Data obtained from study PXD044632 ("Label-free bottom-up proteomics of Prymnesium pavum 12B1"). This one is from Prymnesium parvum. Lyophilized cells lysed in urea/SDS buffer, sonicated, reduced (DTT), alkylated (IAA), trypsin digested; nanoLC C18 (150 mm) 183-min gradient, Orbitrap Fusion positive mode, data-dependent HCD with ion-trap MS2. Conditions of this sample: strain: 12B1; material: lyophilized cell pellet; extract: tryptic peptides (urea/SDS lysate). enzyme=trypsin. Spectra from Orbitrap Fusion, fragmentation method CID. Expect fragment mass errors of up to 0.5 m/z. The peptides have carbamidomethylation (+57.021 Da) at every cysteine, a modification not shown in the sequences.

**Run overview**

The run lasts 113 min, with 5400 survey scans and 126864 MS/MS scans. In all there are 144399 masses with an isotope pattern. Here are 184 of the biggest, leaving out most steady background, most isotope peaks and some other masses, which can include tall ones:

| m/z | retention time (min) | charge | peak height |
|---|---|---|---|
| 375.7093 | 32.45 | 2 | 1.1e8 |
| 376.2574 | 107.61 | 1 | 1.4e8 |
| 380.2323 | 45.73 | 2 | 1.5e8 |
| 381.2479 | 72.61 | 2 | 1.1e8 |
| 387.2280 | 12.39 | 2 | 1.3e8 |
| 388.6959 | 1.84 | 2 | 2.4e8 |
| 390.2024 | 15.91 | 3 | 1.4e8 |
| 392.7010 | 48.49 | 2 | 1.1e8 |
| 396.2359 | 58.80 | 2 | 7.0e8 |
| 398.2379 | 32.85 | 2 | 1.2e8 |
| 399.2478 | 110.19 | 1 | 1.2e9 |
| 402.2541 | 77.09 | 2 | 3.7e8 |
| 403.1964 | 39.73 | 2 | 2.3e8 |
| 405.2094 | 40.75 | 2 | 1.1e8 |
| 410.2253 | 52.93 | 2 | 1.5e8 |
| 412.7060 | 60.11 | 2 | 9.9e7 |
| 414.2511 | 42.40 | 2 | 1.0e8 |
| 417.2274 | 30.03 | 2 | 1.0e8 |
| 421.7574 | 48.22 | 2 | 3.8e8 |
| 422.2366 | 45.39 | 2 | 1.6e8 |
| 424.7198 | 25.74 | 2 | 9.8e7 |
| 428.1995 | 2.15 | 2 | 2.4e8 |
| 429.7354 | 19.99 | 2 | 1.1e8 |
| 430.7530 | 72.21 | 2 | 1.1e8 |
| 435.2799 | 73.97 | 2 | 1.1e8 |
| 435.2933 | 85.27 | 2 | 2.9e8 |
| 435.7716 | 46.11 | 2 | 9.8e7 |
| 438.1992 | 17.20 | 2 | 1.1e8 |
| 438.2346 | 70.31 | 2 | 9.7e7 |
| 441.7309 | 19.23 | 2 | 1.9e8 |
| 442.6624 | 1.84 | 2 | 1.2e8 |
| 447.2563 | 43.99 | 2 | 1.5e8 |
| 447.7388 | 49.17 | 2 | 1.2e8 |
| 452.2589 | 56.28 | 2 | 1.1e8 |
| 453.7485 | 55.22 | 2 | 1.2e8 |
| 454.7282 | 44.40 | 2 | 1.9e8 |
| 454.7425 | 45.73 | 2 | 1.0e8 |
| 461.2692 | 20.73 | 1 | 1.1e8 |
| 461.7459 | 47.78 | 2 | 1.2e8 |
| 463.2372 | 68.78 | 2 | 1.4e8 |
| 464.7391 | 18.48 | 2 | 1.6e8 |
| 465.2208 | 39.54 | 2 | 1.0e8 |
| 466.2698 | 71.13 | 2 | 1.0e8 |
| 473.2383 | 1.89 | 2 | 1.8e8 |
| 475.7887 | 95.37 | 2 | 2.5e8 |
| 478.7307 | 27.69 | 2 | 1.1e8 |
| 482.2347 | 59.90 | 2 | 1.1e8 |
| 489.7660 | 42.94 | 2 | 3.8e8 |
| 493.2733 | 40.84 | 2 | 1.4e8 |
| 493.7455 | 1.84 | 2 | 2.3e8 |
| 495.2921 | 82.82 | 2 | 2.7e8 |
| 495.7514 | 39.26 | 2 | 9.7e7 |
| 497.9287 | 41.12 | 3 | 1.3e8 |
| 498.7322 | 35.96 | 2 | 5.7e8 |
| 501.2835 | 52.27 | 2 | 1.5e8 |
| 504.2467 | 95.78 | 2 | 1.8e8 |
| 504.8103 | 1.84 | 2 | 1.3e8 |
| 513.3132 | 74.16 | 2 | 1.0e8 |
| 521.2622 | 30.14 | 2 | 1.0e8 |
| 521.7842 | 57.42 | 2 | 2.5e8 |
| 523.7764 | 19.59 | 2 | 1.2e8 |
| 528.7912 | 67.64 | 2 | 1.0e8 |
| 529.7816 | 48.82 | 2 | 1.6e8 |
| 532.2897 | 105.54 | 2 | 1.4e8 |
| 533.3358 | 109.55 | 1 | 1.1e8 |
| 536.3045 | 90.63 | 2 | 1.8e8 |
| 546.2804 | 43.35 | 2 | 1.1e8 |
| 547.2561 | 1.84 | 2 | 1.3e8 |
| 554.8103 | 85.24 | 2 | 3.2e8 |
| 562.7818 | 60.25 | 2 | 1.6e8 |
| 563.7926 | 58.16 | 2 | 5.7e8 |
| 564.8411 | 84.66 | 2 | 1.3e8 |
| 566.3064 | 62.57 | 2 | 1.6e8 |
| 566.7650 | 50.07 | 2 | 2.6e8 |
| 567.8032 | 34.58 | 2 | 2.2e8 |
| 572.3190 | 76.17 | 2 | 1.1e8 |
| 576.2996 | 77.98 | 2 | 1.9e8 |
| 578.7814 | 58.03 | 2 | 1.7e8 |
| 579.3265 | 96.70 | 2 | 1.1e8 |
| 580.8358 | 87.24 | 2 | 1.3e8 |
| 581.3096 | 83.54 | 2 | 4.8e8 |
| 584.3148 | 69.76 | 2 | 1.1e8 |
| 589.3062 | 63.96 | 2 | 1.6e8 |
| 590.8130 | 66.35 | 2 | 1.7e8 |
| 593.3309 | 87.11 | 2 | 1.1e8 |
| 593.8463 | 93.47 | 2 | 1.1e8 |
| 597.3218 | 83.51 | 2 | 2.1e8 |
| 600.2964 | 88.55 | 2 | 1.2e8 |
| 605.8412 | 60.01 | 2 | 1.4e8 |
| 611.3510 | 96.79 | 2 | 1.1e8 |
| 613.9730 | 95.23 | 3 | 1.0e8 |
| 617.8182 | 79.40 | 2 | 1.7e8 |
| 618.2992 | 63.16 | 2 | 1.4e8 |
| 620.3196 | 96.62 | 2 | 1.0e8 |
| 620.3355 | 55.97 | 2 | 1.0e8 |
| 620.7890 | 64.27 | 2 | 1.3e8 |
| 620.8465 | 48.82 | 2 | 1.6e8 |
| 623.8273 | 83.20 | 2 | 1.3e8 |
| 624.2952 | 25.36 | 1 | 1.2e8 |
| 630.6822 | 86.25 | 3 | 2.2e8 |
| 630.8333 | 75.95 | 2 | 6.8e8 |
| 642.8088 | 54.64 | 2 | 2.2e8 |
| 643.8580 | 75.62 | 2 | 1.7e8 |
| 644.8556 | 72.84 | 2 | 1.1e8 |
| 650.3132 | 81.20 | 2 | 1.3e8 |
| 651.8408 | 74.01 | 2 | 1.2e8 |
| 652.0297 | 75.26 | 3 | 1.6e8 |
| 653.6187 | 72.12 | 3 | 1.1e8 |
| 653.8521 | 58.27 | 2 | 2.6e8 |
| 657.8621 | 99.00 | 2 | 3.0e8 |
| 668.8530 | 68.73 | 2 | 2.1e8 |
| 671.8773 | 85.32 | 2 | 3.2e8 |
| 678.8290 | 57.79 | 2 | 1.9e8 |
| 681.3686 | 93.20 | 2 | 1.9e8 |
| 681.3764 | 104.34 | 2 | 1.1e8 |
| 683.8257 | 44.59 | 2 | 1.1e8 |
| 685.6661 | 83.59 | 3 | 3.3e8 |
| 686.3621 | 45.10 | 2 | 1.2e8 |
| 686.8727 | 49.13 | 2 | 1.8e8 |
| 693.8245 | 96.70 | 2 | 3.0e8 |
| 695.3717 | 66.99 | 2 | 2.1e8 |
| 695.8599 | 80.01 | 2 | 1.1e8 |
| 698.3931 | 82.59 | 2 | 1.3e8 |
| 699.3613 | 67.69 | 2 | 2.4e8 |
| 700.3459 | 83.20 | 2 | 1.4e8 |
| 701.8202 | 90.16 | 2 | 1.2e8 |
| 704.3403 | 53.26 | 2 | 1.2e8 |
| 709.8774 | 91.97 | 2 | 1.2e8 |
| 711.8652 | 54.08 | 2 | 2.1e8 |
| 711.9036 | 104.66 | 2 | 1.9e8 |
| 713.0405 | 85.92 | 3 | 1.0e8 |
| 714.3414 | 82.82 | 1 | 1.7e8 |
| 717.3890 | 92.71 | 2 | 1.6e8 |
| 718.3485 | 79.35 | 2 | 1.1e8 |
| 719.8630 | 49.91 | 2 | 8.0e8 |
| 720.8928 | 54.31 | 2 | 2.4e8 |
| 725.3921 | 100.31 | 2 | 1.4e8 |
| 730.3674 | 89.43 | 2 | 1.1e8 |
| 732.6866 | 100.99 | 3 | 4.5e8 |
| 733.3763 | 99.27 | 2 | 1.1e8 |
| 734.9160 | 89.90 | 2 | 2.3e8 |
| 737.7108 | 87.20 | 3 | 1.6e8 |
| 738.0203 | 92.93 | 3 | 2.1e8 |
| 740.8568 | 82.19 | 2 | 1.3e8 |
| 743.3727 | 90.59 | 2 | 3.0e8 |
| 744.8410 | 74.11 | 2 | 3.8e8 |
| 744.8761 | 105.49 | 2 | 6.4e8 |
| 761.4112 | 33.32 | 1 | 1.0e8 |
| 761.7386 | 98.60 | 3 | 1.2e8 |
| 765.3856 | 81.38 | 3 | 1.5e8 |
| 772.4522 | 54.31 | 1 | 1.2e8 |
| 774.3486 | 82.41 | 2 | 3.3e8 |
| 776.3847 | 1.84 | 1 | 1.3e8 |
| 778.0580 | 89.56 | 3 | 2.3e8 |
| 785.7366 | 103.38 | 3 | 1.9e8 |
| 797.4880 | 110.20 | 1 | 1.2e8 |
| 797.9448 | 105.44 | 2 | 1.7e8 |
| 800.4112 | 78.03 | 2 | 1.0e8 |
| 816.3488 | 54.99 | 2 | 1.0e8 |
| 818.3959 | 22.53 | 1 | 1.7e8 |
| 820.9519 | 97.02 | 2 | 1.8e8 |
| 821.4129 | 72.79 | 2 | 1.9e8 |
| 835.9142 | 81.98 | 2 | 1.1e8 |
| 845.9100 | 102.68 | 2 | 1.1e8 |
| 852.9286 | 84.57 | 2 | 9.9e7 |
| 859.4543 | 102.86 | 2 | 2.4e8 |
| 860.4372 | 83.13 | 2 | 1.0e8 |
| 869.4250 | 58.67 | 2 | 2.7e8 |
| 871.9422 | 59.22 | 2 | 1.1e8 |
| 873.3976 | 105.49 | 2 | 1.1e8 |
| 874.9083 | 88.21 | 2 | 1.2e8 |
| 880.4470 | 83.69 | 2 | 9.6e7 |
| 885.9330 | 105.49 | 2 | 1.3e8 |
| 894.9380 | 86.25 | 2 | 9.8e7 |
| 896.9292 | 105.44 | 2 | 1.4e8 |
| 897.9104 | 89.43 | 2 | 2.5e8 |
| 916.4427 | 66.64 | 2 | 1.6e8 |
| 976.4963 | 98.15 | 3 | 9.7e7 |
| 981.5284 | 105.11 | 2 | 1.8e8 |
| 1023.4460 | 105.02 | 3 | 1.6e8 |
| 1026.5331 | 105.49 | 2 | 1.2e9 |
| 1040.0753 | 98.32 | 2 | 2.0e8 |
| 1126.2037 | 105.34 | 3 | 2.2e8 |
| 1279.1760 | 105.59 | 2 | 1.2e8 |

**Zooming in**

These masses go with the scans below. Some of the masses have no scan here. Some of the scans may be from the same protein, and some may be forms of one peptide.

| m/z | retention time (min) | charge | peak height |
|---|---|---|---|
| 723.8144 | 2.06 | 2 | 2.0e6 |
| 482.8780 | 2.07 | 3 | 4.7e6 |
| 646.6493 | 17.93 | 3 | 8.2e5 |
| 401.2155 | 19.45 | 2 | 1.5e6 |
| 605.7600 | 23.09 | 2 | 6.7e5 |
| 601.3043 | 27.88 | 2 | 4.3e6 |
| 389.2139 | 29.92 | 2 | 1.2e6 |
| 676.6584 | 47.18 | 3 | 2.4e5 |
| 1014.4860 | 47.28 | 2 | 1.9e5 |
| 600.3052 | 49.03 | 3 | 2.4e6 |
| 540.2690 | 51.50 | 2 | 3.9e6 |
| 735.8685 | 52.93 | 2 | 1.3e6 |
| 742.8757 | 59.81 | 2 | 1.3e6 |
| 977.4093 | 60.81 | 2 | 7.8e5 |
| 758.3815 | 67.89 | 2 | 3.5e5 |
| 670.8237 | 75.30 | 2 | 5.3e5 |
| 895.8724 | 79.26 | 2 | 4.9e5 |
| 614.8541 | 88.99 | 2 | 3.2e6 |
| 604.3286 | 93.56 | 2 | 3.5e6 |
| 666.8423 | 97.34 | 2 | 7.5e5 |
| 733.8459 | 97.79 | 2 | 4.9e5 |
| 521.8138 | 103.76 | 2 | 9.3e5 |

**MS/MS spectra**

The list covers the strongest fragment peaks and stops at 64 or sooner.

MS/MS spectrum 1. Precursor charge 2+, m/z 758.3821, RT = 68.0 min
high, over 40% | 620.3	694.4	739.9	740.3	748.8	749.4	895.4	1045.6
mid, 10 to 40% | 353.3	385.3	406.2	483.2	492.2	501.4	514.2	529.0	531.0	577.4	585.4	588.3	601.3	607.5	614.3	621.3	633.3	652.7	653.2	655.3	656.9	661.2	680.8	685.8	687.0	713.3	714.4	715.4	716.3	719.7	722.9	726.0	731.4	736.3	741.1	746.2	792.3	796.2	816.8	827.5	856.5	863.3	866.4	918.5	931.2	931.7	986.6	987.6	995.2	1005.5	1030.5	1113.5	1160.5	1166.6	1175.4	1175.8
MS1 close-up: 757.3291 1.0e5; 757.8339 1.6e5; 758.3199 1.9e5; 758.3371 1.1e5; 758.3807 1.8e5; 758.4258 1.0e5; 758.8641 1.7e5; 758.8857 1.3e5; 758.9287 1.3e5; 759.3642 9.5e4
Explained peaks:
  385.3 y_3 +PLR
  514.2 y_4 +E
  601.3 y_5 +S
  715.4 y_7 +GG
  1030.5 y_10 +VES
  585.4 b_6
  714.4 b_7 +E
  1113.5 b_12-H2O
  749.4 prec-H2O^2
  716.3 y_7 isotope
Candidate: TALAEVESGGSEPLR
Confidence in the match: 99%

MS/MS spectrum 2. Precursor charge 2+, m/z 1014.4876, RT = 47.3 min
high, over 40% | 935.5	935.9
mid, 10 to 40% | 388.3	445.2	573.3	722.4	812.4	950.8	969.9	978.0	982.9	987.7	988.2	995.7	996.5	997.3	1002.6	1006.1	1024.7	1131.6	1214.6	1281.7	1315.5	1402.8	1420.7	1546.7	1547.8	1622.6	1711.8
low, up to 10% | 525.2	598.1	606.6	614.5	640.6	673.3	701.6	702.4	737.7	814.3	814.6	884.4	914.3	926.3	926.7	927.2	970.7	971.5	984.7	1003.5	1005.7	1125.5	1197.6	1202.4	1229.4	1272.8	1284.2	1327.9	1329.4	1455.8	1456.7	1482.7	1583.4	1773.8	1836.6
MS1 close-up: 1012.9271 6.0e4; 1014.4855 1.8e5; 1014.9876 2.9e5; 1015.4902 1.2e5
Explained peaks:
  388.3 y_4
  445.2 y_5 +G
  573.3 y_6 +Q
  814.6 y_8 +LQ
  1315.5 y_15
  1402.8 y_16 +S
  1546.7 y_18 +SG
  935.9 y_21^2 +PPE
  914.3 b_11
  971.5 b_12 +G
  1214.6 b_15 +SGV
  1455.8 b_17 +LQ
  1711.8 b_20 +QGA
  926.7 y_21-H2O^2
  1197.6 b_15-NH3
  1005.7 prec-H2O^2
  1456.7 b_17 isotope
Candidate: TGPPESGSGGSGSGVLQQGAAAR
Confidence in the match: 99%

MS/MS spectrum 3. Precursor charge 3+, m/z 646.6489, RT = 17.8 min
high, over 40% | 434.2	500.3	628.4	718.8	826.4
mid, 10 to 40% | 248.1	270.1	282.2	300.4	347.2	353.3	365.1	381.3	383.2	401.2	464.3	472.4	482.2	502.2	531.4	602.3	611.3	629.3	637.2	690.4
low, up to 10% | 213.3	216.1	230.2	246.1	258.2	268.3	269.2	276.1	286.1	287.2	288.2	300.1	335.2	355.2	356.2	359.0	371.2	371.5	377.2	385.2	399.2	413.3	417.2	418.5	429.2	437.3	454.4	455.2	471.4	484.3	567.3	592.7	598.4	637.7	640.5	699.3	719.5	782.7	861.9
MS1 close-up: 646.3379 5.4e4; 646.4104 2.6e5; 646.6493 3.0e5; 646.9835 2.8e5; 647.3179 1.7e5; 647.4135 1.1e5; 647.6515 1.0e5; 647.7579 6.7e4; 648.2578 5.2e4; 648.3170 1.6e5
Explained peaks:
  531.4 y_5
  602.3 y_6 +A
  690.4 y_15^2
  718.8 y_16^2 +G
  826.4 y_18^2 +SQ
  861.9 y_19^2 +A
  216.1 b_3 +SGA
  287.2 b_4 +A
  502.2 b_6 +SQ
  258.2 y_3-NH3
  269.2 b_4-H2O
  484.3 b_6-H2O
  611.3 y_13^2 or b_15-H2O^2
Candidate: SGAASQGTGVAGASHPAQQGAK
Confidence in the match: 90%

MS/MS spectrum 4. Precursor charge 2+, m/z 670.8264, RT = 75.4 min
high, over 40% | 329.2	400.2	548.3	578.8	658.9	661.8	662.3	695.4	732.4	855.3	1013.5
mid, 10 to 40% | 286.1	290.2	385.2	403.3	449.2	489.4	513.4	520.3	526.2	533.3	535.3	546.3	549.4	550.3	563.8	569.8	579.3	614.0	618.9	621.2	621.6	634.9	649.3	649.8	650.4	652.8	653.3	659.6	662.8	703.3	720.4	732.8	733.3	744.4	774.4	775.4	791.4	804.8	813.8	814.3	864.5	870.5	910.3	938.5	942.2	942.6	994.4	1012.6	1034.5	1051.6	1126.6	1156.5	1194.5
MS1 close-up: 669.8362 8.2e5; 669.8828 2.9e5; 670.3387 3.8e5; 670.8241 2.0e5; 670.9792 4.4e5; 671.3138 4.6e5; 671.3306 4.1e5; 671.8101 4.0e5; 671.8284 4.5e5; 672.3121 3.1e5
Explained peaks:
  290.2 y_2 +DR
  403.3 y_3 +I
  550.3 y_4 +F
  621.2 y_5 +A
  864.5 y_7 +NE
  1156.5 y_9 +YE
  578.8 y_9^2
  720.4 b_6
  791.4 b_7 +A
  938.5 b_8 +F
  1051.6 b_9 +I
  533.3 y_4-NH3
  703.3 b_6-NH3
  1034.5 b_9-NH3
  449.2 a_4
  661.8 prec-H2O^2
Candidate: ALYENEAFIDR
Confidence in the match: 99%

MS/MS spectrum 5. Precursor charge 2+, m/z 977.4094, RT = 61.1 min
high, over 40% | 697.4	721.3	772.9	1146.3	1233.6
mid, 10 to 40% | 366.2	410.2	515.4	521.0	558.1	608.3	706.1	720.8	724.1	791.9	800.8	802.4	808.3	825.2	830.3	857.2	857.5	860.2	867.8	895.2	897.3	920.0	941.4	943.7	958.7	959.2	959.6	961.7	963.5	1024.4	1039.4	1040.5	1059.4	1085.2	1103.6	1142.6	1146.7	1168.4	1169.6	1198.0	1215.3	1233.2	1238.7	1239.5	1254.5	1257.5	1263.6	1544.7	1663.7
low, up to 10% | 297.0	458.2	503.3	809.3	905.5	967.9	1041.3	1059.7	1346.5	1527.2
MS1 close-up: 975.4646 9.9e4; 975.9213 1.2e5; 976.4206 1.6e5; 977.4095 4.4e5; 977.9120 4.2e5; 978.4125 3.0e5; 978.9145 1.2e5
Explained peaks:
  503.3 y_5
  697.4 y_7 +PP
  857.5 y_8 +C
  1059.4 y_10 +SD
  1146.3 y_11 +S
  1233.6 y_12 +S
  1346.5 y_13 +L
  1544.7 y_15 +PT
  772.9 y_15^2
  830.3 y_16^2 +D
  410.2 b_3 +MYD
  608.3 b_5 +PT
  721.3 b_6 +L
  808.3 b_7 +S
  1257.5 b_11
  1663.7 b_15
  1239.5 b_11-H2O
  809.3 b_7 isotope
Candidate: MYDPTLSSSDCPPPDGSK
Confidence in the match: 99%

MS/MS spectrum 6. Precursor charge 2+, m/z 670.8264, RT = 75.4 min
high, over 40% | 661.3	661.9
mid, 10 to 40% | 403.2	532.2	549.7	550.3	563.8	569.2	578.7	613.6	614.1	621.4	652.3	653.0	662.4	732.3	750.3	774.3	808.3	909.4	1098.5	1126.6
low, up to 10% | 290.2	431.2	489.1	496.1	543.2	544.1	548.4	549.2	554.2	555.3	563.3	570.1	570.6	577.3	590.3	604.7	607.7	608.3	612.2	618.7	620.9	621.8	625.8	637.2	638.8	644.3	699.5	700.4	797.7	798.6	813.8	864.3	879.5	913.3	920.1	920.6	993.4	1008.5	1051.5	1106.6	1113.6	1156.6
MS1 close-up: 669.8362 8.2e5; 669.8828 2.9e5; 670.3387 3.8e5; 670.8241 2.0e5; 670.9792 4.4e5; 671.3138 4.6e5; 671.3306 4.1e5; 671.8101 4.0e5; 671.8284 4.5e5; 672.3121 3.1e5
The same precursor as scan 4 and at about the same time. Shared peaks include scan 4's b_9, y_2, y_3, y_4, y_5, y_7, y_9 and y_9^2.
Explained peaks:
  290.2 y_2 +DR
  403.2 y_3 +I
  550.3 y_4 +F
  621.4 y_5 +A
  750.3 y_6 +E
  864.3 y_7 +N
  993.4 y_8 +E
  1156.6 y_9 +Y
  578.7 y_9^2
  1051.5 b_9
  532.2 y_4-H2O
  732.3 y_6-H2O
  774.3 b_7-NH3
  563.3 a_5
  661.3 prec-H2O^2
Candidate: ALYENEAFIDR
Confidence in the match: 99%

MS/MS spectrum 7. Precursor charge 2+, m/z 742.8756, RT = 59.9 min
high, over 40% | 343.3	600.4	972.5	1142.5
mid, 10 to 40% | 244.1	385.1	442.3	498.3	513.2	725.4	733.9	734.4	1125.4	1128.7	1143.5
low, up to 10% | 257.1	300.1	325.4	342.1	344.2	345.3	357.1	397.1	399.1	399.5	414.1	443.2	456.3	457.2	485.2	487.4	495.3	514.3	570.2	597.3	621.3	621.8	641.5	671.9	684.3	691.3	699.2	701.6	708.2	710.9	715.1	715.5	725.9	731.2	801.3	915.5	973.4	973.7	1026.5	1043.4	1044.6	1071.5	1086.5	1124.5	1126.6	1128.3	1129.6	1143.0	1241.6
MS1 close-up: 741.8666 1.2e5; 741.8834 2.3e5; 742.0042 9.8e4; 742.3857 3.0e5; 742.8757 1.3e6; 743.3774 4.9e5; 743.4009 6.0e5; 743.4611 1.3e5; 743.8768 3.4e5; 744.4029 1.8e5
Explained peaks:
  343.3 y_3 +PVK
  442.3 y_4 +V
  641.5 y_7 +GAA
  801.3 y_8 +C
  915.5 y_9 +N
  972.5 y_10 +G
  1071.5 y_11 +V
  1128.7 y_12 +G
  1241.6 y_13 +I
  621.3 y_13^2
  244.1 b_2 +DQ
  357.1 b_3 +I
  414.1 b_4 +G
  570.2 b_6 +VG
  684.3 b_7 +N
  1043.4 b_11
  1142.5 b_12 +V
  397.1 b_4-NH3
  1124.5 b_12-H2O
  1125.4 b_12-NH3
  485.2 a_5
  513.2 b_5 or y_5
  733.9 prec-H2O^2
  443.2 y_4 isotope
  973.4 y_10 isotope
  1044.6 b_11 isotope
  1129.6 y_12 isotope
Candidate: DQIGVGNCGAAVPVK
Confidence in the match: 99%

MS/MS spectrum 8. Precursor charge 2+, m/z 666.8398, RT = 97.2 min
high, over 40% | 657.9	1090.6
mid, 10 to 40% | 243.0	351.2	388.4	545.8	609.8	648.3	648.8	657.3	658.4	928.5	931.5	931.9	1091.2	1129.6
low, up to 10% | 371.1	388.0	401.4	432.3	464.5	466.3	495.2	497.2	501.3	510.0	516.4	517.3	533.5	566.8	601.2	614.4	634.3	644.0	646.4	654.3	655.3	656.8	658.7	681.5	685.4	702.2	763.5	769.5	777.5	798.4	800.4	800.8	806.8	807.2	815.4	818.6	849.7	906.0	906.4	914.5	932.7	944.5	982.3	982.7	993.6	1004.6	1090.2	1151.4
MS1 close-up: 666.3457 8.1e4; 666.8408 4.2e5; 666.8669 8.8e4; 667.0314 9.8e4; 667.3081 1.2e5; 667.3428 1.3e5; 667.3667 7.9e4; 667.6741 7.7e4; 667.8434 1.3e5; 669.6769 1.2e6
Explained peaks:
  351.2 y_3 +FGK
  464.5 y_4 +L
  777.5 y_7 +LEA
  906.4 y_8 +E
  993.6 y_9 +S
  1090.6 y_10 +P
  545.8 y_10^2
  609.8 y_11^2 +Q
  243.0 b_3 +GGQ
  798.4 b_8
  982.7 b_10 +AL
  1129.6 b_11 +F
  517.3 y_5-H2O
  646.4 y_6-H2O
  657.9 prec-H2O^2
Candidate: GGQPSELEALFGK
Confidence in the match: 98%

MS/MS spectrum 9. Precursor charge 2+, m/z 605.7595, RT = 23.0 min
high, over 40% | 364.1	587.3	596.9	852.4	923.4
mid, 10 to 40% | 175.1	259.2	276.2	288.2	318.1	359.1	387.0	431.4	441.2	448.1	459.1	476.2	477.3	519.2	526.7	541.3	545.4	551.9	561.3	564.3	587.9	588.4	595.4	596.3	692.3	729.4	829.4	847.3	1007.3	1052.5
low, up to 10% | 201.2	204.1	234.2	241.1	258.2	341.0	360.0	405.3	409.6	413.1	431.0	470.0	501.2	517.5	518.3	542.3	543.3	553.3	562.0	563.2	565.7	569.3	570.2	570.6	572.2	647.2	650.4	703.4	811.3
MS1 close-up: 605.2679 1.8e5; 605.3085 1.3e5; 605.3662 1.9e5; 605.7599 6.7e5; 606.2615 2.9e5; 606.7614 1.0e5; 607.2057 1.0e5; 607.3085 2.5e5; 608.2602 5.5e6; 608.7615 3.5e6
Explained peaks:
  204.1 y_2 +GK
  364.1 y_3 +C
  477.3 y_4 +L
  564.3 y_5 +S
  692.3 y_6 +Q
  852.4 y_7 +C
  923.4 y_8 +A
  1052.5 y_9 +E
  526.7 y_9^2
  288.2 b_3 +SAE
  359.1 b_4 +A
  519.2 b_5 +C
  647.2 b_6 +Q
  847.3 b_8 +SL
  1007.3 b_9 +C
  553.3 y_10-H2O^2
  341.0 b_4-H2O
  501.2 b_5-H2O
  829.4 b_8-H2O
  596.9 prec-H2O^2
Candidate: SAEACQSLCGK
Confidence in the match: 99%

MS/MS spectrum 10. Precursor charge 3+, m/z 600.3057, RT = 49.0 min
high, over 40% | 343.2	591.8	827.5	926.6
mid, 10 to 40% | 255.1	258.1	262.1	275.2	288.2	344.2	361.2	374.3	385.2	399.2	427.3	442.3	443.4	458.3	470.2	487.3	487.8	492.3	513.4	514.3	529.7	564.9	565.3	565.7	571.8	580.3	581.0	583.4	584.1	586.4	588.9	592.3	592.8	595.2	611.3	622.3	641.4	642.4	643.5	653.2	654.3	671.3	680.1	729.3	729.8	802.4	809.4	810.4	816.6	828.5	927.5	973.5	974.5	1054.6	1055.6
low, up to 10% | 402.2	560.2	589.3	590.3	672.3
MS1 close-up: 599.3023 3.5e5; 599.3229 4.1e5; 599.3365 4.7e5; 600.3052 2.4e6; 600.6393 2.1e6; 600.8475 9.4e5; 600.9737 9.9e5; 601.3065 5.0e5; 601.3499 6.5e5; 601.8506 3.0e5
Against scan 7, this peptide measures about 314.16 Da heavier. Recurring here: that scan's y_3, y_4 and y_7. Moved by the same mass: scan 7's b_3 to 671.3 (b_6 here).
Explained peaks:
  343.2 y_3 +PVK
  442.3 y_4 +V
  513.4 y_5 +A
  641.4 y_7 +GA
  458.3 y_9^2 +NC
  565.3 y_12^2 +GVG
  671.3 b_6
  809.4 b_8-H2O
  402.2 a_4
  672.3 b_6 isotope
Candidate: EGKDQIGVGNCGAAVPVK
Confidence in the match: 90%

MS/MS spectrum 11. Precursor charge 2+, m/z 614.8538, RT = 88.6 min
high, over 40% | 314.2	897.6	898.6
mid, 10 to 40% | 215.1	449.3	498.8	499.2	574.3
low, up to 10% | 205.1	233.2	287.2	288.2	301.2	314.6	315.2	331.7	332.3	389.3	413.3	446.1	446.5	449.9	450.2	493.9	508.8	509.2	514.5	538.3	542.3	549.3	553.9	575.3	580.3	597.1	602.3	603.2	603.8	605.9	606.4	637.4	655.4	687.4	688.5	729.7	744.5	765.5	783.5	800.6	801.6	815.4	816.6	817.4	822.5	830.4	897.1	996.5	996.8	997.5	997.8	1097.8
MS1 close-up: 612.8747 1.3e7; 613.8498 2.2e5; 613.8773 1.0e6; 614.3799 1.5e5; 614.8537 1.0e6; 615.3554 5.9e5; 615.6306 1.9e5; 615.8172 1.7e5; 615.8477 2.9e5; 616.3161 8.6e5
Explained peaks:
  446.5 y_4
  574.3 y_5 +Q
  687.4 y_6 +I
  897.6 y_8 +PL
  449.3 y_8^2
  996.5 y_9 +V
  498.8 y_9^2
  233.2 b_2 +MT
  332.3 b_3 +V
  542.3 b_5 +PL
  655.4 b_6 +I
  215.1 b_2-H2O
  314.2 b_3-H2O
  637.4 b_6-H2O
  765.5 b_7-H2O
  605.9 prec-H2O^2
  575.3 y_5 isotope
  688.5 y_6 isotope
  898.6 y_8 isotope
Candidate: MTVPLIQGTLR
Confidence in the match: 99%

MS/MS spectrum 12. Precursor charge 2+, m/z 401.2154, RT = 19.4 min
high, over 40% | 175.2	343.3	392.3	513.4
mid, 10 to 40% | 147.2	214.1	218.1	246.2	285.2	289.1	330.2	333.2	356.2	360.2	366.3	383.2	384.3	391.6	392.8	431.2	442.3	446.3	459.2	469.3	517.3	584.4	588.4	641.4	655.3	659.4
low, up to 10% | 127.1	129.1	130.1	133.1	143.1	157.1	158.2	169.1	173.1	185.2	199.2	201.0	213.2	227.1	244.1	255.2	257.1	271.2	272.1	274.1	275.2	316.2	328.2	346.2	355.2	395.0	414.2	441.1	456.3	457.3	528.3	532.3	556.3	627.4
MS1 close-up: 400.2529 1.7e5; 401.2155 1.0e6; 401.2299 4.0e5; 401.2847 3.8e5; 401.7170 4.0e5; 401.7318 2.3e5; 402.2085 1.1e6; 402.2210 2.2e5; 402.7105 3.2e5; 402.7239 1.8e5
Compared with scan 7, this peptide measures about 683.32 Da lighter. The peaks in common include that scan's y_3, y_4 and y_7. Moved by the same mass: scan 7's b_11 to 360.2 (b_4 here), b_12 to 459.2 (b_5 here).
Explained peaks:
  147.2 y_1 +K
  246.2 y_2 +V
  343.3 y_3 +P
  442.3 y_4 +V
  513.4 y_5 +A
  584.4 y_6 +A
  641.4 y_7 +G
  218.1 b_2 +CG
  289.1 b_3 +A
  360.2 b_4 +A
  459.2 b_5 +V
  556.3 b_6 +P
  655.3 b_7 +V
  129.1 y_1-H2O
  130.1 y_1-NH3
  271.2 b_3-H2O
  441.1 b_5-H2O
  133.1 a_1
  528.3 a_6
  627.4 a_7
  392.3 prec-H2O^2
Candidate: CGAAVPVK
Confidence in the match: 99%

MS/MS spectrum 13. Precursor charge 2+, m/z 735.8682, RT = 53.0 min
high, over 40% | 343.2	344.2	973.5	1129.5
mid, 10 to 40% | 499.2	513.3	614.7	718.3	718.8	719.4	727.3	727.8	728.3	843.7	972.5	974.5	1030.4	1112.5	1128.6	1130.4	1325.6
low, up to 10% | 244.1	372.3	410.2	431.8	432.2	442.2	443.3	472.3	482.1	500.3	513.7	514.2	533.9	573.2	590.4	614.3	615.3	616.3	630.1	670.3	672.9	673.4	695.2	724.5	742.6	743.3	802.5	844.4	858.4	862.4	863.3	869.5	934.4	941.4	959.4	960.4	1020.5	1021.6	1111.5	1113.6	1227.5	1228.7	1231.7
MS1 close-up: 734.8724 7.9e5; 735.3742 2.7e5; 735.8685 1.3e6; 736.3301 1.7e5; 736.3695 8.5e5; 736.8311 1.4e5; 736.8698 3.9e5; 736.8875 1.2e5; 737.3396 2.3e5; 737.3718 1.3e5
Against scan 12, this peptide measures about 669.31 Da heavier. The peaks in common include scan 12's y_3, y_4 and y_5.
Explained peaks:
  343.2 y_3 +PVK
  442.2 y_4 +V
  513.3 y_5 +A
  972.5 y_10
  1128.6 y_12 +GV
  1227.5 y_13 +V
  614.3 y_13^2
  244.1 b_2 +DQ
  499.2 b_5 +VGV
  670.3 b_7 +GN
  482.1 b_5-NH3
  941.4 b_10-NH3
  372.3 a_4
  1111.5 y_12-NH3 or b_12-NH3
  727.8 prec-NH3^2
Candidate: DQVGVGNCGAAVPVK
Confidence in the match: 99%

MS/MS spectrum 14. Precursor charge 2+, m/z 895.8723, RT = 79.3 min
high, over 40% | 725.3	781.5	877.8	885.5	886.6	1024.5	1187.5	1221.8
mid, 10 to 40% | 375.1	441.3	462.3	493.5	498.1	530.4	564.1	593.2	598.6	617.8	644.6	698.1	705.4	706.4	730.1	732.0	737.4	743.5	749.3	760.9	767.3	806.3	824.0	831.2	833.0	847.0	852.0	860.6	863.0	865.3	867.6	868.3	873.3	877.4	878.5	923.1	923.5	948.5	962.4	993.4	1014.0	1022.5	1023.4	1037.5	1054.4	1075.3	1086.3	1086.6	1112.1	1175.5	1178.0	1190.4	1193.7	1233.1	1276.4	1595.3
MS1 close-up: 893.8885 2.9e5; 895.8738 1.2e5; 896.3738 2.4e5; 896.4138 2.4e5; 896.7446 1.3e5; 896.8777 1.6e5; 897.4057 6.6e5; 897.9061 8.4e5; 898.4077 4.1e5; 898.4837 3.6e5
Explained peaks:
  737.4 y_7
  923.5 y_8 +W
  1024.5 y_9 +T
  1187.5 y_10 +Y
  767.3 b_7
  868.3 b_8 +T
  1054.4 b_9 +W
  749.3 b_7-H2O
  462.3 b_4 or y_8^2
  886.6 prec-H2O^2
Candidate: TAECAAYTWMGESSAR
Confidence in the match: 90%

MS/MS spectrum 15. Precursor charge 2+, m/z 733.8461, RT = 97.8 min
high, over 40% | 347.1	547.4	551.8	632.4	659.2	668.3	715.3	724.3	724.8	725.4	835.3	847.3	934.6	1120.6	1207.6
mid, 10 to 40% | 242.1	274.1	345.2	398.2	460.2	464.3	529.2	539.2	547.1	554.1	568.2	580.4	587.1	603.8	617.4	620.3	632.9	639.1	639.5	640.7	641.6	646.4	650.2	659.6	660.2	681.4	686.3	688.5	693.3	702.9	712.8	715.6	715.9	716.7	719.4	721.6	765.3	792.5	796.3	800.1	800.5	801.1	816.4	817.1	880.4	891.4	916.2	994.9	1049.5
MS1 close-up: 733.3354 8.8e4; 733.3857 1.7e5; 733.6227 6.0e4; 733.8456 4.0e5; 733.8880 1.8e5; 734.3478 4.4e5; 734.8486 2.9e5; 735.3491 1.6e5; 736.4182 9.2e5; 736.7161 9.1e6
Explained peaks:
  347.1 y_3 +SQI
  620.3 y_5 +SW
  835.3 y_7 +SQ
  398.2 b_4
  632.4 b_6 +SF
  719.4 b_7 +S
  847.3 b_8 +Q
  934.6 b_9 +S
  1120.6 b_10 +W
  1207.6 b_11 +S
  242.1 a_3 or y_2-H2O
  724.8 prec-H2O^2
Candidate: APTQSFSQSWSQI
Confidence in the match: 99%

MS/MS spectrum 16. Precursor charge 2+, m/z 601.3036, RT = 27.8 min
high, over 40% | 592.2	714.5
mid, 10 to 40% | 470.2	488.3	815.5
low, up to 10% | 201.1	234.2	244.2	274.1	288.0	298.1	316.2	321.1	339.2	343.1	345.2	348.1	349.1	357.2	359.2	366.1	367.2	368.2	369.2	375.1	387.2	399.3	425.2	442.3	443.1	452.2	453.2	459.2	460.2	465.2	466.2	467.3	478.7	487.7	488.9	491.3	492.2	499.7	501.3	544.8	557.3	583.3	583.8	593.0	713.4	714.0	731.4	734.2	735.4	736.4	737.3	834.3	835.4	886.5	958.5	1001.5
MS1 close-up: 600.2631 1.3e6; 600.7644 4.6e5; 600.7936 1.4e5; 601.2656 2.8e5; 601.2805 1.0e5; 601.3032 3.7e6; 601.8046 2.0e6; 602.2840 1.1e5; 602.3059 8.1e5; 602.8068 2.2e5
Explained peaks:
  714.5 y_7
  815.5 y_8 +T
  886.5 y_9 +A
  1001.5 y_10 +D
  316.2 b_3 +LSD
  387.2 b_4 +A
  488.3 b_5 +T
  958.5 b_10
  442.3 y_4-NH3
  492.2 y_10-H2O^2
  298.1 b_3-H2O
  470.2 b_5-H2O
  359.2 a_4
  460.2 a_5
  592.2 prec-H2O^2
Candidate: LSDATPSANTPK
Confidence in the match: 99%

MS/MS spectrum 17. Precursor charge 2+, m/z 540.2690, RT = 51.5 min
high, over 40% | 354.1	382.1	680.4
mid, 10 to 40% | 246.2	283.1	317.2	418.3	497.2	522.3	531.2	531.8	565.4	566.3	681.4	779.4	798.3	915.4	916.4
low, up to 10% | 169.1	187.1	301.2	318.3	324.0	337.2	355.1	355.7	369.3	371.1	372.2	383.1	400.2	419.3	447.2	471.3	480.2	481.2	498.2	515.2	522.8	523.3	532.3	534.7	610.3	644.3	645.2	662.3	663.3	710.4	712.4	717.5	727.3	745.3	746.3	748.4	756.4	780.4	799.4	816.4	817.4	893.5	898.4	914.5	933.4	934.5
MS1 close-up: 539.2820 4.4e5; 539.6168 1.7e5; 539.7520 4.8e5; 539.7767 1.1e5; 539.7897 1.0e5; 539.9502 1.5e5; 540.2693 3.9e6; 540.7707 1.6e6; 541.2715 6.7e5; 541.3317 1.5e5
Explained peaks:
  246.2 y_2 +VK
  317.2 y_3 +A
  418.3 y_4 +T
  565.4 y_5 +F
  680.4 y_6 +D
  779.4 y_7 +V
  893.5 y_8 +N
  447.2 y_8^2
  187.1 b_2 +EG
  301.2 b_3 +N
  400.2 b_4 +V
  515.2 b_5 +D
  662.3 b_6 +F
  169.1 b_2-H2O
  283.1 b_3-H2O
  382.1 b_4-H2O
  497.2 b_5-H2O
  644.3 b_6-H2O
  745.3 b_7-H2O
  816.4 b_8-H2O
  915.4 b_9-H2O
  372.2 a_4
  531.2 prec-H2O^2
  419.3 y_4 isotope
  566.3 y_5 isotope
  681.4 y_6 isotope
  780.4 y_7 isotope
Candidate: EGNVDFTAVK
Confidence in the match: 99%

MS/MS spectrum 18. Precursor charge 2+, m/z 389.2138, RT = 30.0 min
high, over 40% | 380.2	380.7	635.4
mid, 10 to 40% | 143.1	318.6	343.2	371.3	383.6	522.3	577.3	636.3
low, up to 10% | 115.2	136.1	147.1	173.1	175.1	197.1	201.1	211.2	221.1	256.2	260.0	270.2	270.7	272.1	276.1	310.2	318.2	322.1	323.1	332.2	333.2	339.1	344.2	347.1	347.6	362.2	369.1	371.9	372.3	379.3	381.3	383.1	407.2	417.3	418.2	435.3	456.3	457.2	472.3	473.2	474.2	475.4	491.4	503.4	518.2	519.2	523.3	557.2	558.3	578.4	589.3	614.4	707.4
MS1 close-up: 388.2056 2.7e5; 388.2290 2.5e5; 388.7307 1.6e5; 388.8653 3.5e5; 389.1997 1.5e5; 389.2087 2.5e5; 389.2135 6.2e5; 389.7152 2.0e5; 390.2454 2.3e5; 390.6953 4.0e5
Explained peaks:
  175.1 y_1 +R
  322.1 y_2 +F
  435.3 y_3 +L
  635.4 y_5 +EA
  318.6 y_5^2
  143.1 b_2 +AA
  272.1 b_3 +E
  343.2 b_4 +A
  456.3 b_5 +L
  417.3 y_3-H2O
  115.2 a_2
  380.2 prec-H2O^2
Candidate: AAEALFR
Confidence in the match: 60%

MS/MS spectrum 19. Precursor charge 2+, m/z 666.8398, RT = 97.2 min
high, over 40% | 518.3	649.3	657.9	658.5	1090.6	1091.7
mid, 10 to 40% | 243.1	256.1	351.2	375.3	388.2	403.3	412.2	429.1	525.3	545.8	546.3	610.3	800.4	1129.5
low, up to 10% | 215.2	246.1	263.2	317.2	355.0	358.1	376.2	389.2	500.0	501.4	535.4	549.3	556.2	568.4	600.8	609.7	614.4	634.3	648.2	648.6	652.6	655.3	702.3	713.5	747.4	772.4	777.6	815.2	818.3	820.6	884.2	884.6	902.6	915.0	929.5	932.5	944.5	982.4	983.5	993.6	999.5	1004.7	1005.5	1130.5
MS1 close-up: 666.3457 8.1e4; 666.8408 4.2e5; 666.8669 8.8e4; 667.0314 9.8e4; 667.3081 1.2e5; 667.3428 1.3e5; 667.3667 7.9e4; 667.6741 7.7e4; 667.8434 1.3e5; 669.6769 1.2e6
Same precursor as scan 8 and at about the same time. Shared peaks include that scan's b_3, b_10, b_11, y_3, y_7, y_9, y_10 and y_10^2.
Explained peaks:
  351.2 y_3 +FGK
  535.4 y_5 +AL
  777.6 y_7 +LE
  993.6 y_9 +SE
  1090.6 y_10 +P
  545.8 y_10^2
  610.3 y_11^2 +Q
  243.1 b_3 +GGQ
  556.2 b_6 +PSE
  982.4 b_10
  1129.5 b_11 +F
  518.3 y_5-NH3
  215.2 a_3
  657.9 prec-H2O^2
  983.5 b_10 isotope
  1091.7 y_10 isotope
  1130.5 b_11 isotope
Candidate: GGQPSELEALFGK
Confidence in the match: 99%

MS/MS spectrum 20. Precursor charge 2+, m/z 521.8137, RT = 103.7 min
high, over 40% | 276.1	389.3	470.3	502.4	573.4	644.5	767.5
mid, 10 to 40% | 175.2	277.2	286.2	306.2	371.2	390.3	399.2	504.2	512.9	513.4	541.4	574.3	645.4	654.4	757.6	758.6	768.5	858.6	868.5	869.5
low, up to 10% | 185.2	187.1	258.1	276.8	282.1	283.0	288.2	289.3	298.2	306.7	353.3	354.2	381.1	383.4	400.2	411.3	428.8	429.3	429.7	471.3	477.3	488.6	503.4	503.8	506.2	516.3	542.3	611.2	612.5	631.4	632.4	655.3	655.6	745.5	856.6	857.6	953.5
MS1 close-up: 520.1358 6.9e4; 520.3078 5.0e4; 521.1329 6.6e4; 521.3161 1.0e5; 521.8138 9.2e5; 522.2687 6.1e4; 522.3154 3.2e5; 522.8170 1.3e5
Explained peaks:
  175.2 y_1 +R
  276.1 y_2 +T
  389.3 y_3 +L
  502.4 y_4 +L
  573.4 y_5 +A
  644.5 y_6 +A
  757.6 y_7 +L
  856.6 y_8 +V
  428.8 y_8^2
  187.1 b_2 +AD
  286.2 b_3 +V
  399.2 b_4 +L
  470.3 b_5 +A
  541.4 b_6 +A
  654.4 b_7 +L
  767.5 b_8 +L
  868.5 b_9 +T
  953.5 y_9-H2O
  371.2 a_4 or y_3-H2O
  512.9 prec-H2O^2
  390.3 y_3 isotope
  400.2 b_4 isotope
  471.3 b_5 isotope
  503.4 y_4 isotope
  542.3 b_6 isotope
  574.3 y_5 isotope
  645.4 y_6 isotope
  655.3 b_7 isotope
  758.6 y_7 isotope
  768.5 b_8 isotope
Candidate: ADVLAALLTR
Confidence in the match: 99%

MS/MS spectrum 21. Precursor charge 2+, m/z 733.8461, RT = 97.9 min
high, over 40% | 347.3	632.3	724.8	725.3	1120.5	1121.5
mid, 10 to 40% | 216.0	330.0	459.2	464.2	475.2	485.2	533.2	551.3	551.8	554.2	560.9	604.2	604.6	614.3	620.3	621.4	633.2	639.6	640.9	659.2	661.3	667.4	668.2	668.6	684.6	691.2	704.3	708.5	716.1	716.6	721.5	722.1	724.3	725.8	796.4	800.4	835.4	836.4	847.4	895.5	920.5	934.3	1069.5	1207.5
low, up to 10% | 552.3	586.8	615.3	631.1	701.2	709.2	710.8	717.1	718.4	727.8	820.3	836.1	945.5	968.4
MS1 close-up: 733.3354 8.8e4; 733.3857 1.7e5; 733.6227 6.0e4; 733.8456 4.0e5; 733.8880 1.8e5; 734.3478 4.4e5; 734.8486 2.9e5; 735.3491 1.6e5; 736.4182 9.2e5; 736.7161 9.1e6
The same precursor as scan 15 and at about the same time. Shared peaks include that scan's b_6, b_8, b_9, b_10, b_11, y_3, y_5 and y_7.
Explained peaks:
  347.3 y_3 +SQI
  533.2 y_4 +W
  620.3 y_5 +S
  835.4 y_7 +SQ
  1069.5 y_9 +SF
  485.2 b_5
  632.3 b_6 +F
  847.4 b_8 +SQ
  934.3 b_9 +S
  1120.5 b_10 +W
  1207.5 b_11 +S
  614.3 b_6-H2O
  724.8 prec-H2O^2
  621.4 y_5 isotope
  633.2 b_6 isotope
  1121.5 b_10 isotope
Candidate: APTQSFSQSWSQI
Confidence in the match: 99%

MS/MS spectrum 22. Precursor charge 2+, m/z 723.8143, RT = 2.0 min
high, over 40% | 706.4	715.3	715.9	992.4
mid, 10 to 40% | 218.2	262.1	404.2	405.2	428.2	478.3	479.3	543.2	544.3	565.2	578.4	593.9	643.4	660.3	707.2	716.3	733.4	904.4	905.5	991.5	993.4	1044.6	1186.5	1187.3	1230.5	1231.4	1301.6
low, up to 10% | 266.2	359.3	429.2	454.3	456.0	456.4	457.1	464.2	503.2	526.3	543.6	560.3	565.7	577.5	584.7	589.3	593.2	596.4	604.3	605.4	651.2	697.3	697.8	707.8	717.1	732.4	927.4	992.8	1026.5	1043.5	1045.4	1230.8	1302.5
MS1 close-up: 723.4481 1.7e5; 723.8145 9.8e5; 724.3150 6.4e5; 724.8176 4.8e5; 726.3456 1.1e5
Explained peaks:
  218.2 y_2 +AK
  404.2 y_4 +GE
  503.2 y_5 +V
  604.3 y_6 +T
  732.4 y_7 +Q
  904.4 y_9 +GD
  991.5 y_10 +S
  593.2 y_12^2 +GH
  262.1 b_2 +TC
  456.0 b_4 +GH
  543.2 b_5 +S
  1043.5 b_10
  697.3 b_7-H2O
  927.4 b_9-NH3
  428.2 a_4
Candidate: TCGHSGDQTVGEAK
Confidence in the match: 99%

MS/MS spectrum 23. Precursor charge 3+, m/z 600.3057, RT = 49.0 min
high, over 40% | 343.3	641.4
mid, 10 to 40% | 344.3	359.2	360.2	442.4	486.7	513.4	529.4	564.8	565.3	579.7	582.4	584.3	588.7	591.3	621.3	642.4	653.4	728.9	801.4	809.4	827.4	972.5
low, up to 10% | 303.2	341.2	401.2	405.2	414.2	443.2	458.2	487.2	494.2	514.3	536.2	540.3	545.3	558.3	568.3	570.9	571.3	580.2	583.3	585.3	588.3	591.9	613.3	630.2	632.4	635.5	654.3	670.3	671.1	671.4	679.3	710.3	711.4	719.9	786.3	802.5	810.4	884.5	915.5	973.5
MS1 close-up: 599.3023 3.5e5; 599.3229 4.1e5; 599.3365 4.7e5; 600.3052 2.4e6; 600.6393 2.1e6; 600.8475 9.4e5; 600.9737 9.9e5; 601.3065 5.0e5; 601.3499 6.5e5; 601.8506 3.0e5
Same precursor as scan 10 and at about the same time. The peaks in common include that scan's b_6, y_3, y_4, y_5, y_7 and y_9^2.
Explained peaks:
  343.3 y_3 +PVK
  442.4 y_4 +V
  513.4 y_5 +A
  584.3 y_6 +A
  641.4 y_7 +G
  801.4 y_8 +C
  401.2 y_8^2
  915.5 y_9 +N
  458.2 y_9^2
  972.5 y_10 +G
  486.7 y_10^2
  536.2 y_11^2 +V
  564.8 y_12^2 +G
  621.3 y_13^2 +I
  558.3 b_5
  671.4 b_6 +I
  827.4 b_8 +GV
  414.2 b_8^2
  884.5 b_9 +G
  579.7 b_11^2 +NC
  679.3 b_14^2 +GAA
  728.9 b_15^2 +V
  540.3 b_5-H2O
  653.4 b_6-H2O
  710.3 b_7-H2O
  809.4 b_8-H2O
  570.9 b_11-H2O^2
  719.9 b_15-H2O^2
  514.3 y_5 isotope
  585.3 y_6 isotope
  642.4 y_7 isotope
  802.5 y_8 isotope
  973.5 y_10 isotope
Candidate: EGKDQIGVGNCGAAVPVK
Confidence in the match: 99%

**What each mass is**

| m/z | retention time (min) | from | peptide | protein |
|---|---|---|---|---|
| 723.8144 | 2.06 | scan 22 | TCGHSGDQTVGEAK | Uncharacterized protein (A0AB34ICS9) |
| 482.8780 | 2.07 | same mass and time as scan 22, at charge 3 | TCGHSGDQTVGEAK | Uncharacterized protein (A0AB34ICS9) |
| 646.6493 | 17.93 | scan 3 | SGAASQGTGVAGASHPAQQGAK | Apple domain-containing protein (A0AB34J5B5) |
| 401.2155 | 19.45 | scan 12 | CGAAVPVK | Uncharacterized protein (A0AB34ICS9) |
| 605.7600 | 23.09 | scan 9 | SAEACQSLCGK | Apple domain-containing protein (A0AB34J5B5) |
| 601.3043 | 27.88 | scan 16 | LSDATPSANTPK | Uncharacterized protein (A0AB34ICS9) |
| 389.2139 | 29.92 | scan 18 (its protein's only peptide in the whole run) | AAEALFR (uncertain) | Ion transport domain-containing protein (A0AB34J817), if the peptide is right (rests on one peptide) |
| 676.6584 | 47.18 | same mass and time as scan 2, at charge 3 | TGPPESGSGGSGSGVLQQGAAAR | Apple domain-containing protein (A0AB34J5B5) |
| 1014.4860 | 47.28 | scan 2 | TGPPESGSGGSGSGVLQQGAAAR | Apple domain-containing protein (A0AB34J5B5) |
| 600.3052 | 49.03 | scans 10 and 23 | EGKDQIGVGNCGAAVPVK | Uncharacterized protein (A0AB34ICS9) |
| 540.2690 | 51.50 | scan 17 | EGNVDFTAVK | Uncharacterized protein (A0AB34ICS9) |
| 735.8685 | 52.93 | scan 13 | DQVGVGNCGAAVPVK | Uncharacterized protein (A0AB34ICS9) |
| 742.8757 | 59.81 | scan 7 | DQIGVGNCGAAVPVK | Uncharacterized protein (A0AB34ICS9) |
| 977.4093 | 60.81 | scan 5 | MYDPTLSSSDCPPPDGSK | Uncharacterized protein (A0AB34ICS9) |
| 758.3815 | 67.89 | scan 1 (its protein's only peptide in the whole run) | TALAEVESGGSEPLR | Ras GTPase-activating protein (A0AB34J6J0) (rests on one peptide) |
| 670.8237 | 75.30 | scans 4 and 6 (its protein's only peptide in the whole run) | ALYENEAFIDR | Uncharacterized protein (A0AB34IJN6) (rests on one peptide) |
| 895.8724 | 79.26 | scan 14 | TAECAAYTWMGESSAR | Apple domain-containing protein (A0AB34J5B5) |
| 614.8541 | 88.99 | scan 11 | MTVPLIQGTLR | Uncharacterized protein (A0AB34ICS9) |
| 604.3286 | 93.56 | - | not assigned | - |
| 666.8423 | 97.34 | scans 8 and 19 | GGQPSELEALFGK | Apple domain-containing protein (A0AB34J5B5) |
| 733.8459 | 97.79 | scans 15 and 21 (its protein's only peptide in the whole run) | APTQSFSQSWSQI | Solute carrier family 40 protein (A0AB34JWM5) (rests on one peptide) |
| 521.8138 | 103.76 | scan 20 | ADVLAALLTR | Uncharacterized protein (A0AB34ICS9) |

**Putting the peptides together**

- Scans 2, 3, 8, 9, 14 and 19: 5 peptides of Apple domain-containing protein (AB1Y20_005108, A0AB34J5B5). These scans cover residues 61-87, 253-265, 757-778 and 796-818 of its 1007 residues.
- Scans 5, 7, 10, 11, 12, 13, 16, 17, 20, 22 and 23: 10 peptides of Uncharacterized protein (AB1Y20_016539, A0AB34ICS9). These scans cover residues 222-239, 395-408, 419-436, 443-453, 458-469, 505-514, 2075-2089 and 2824-2833 of its 2930 residues.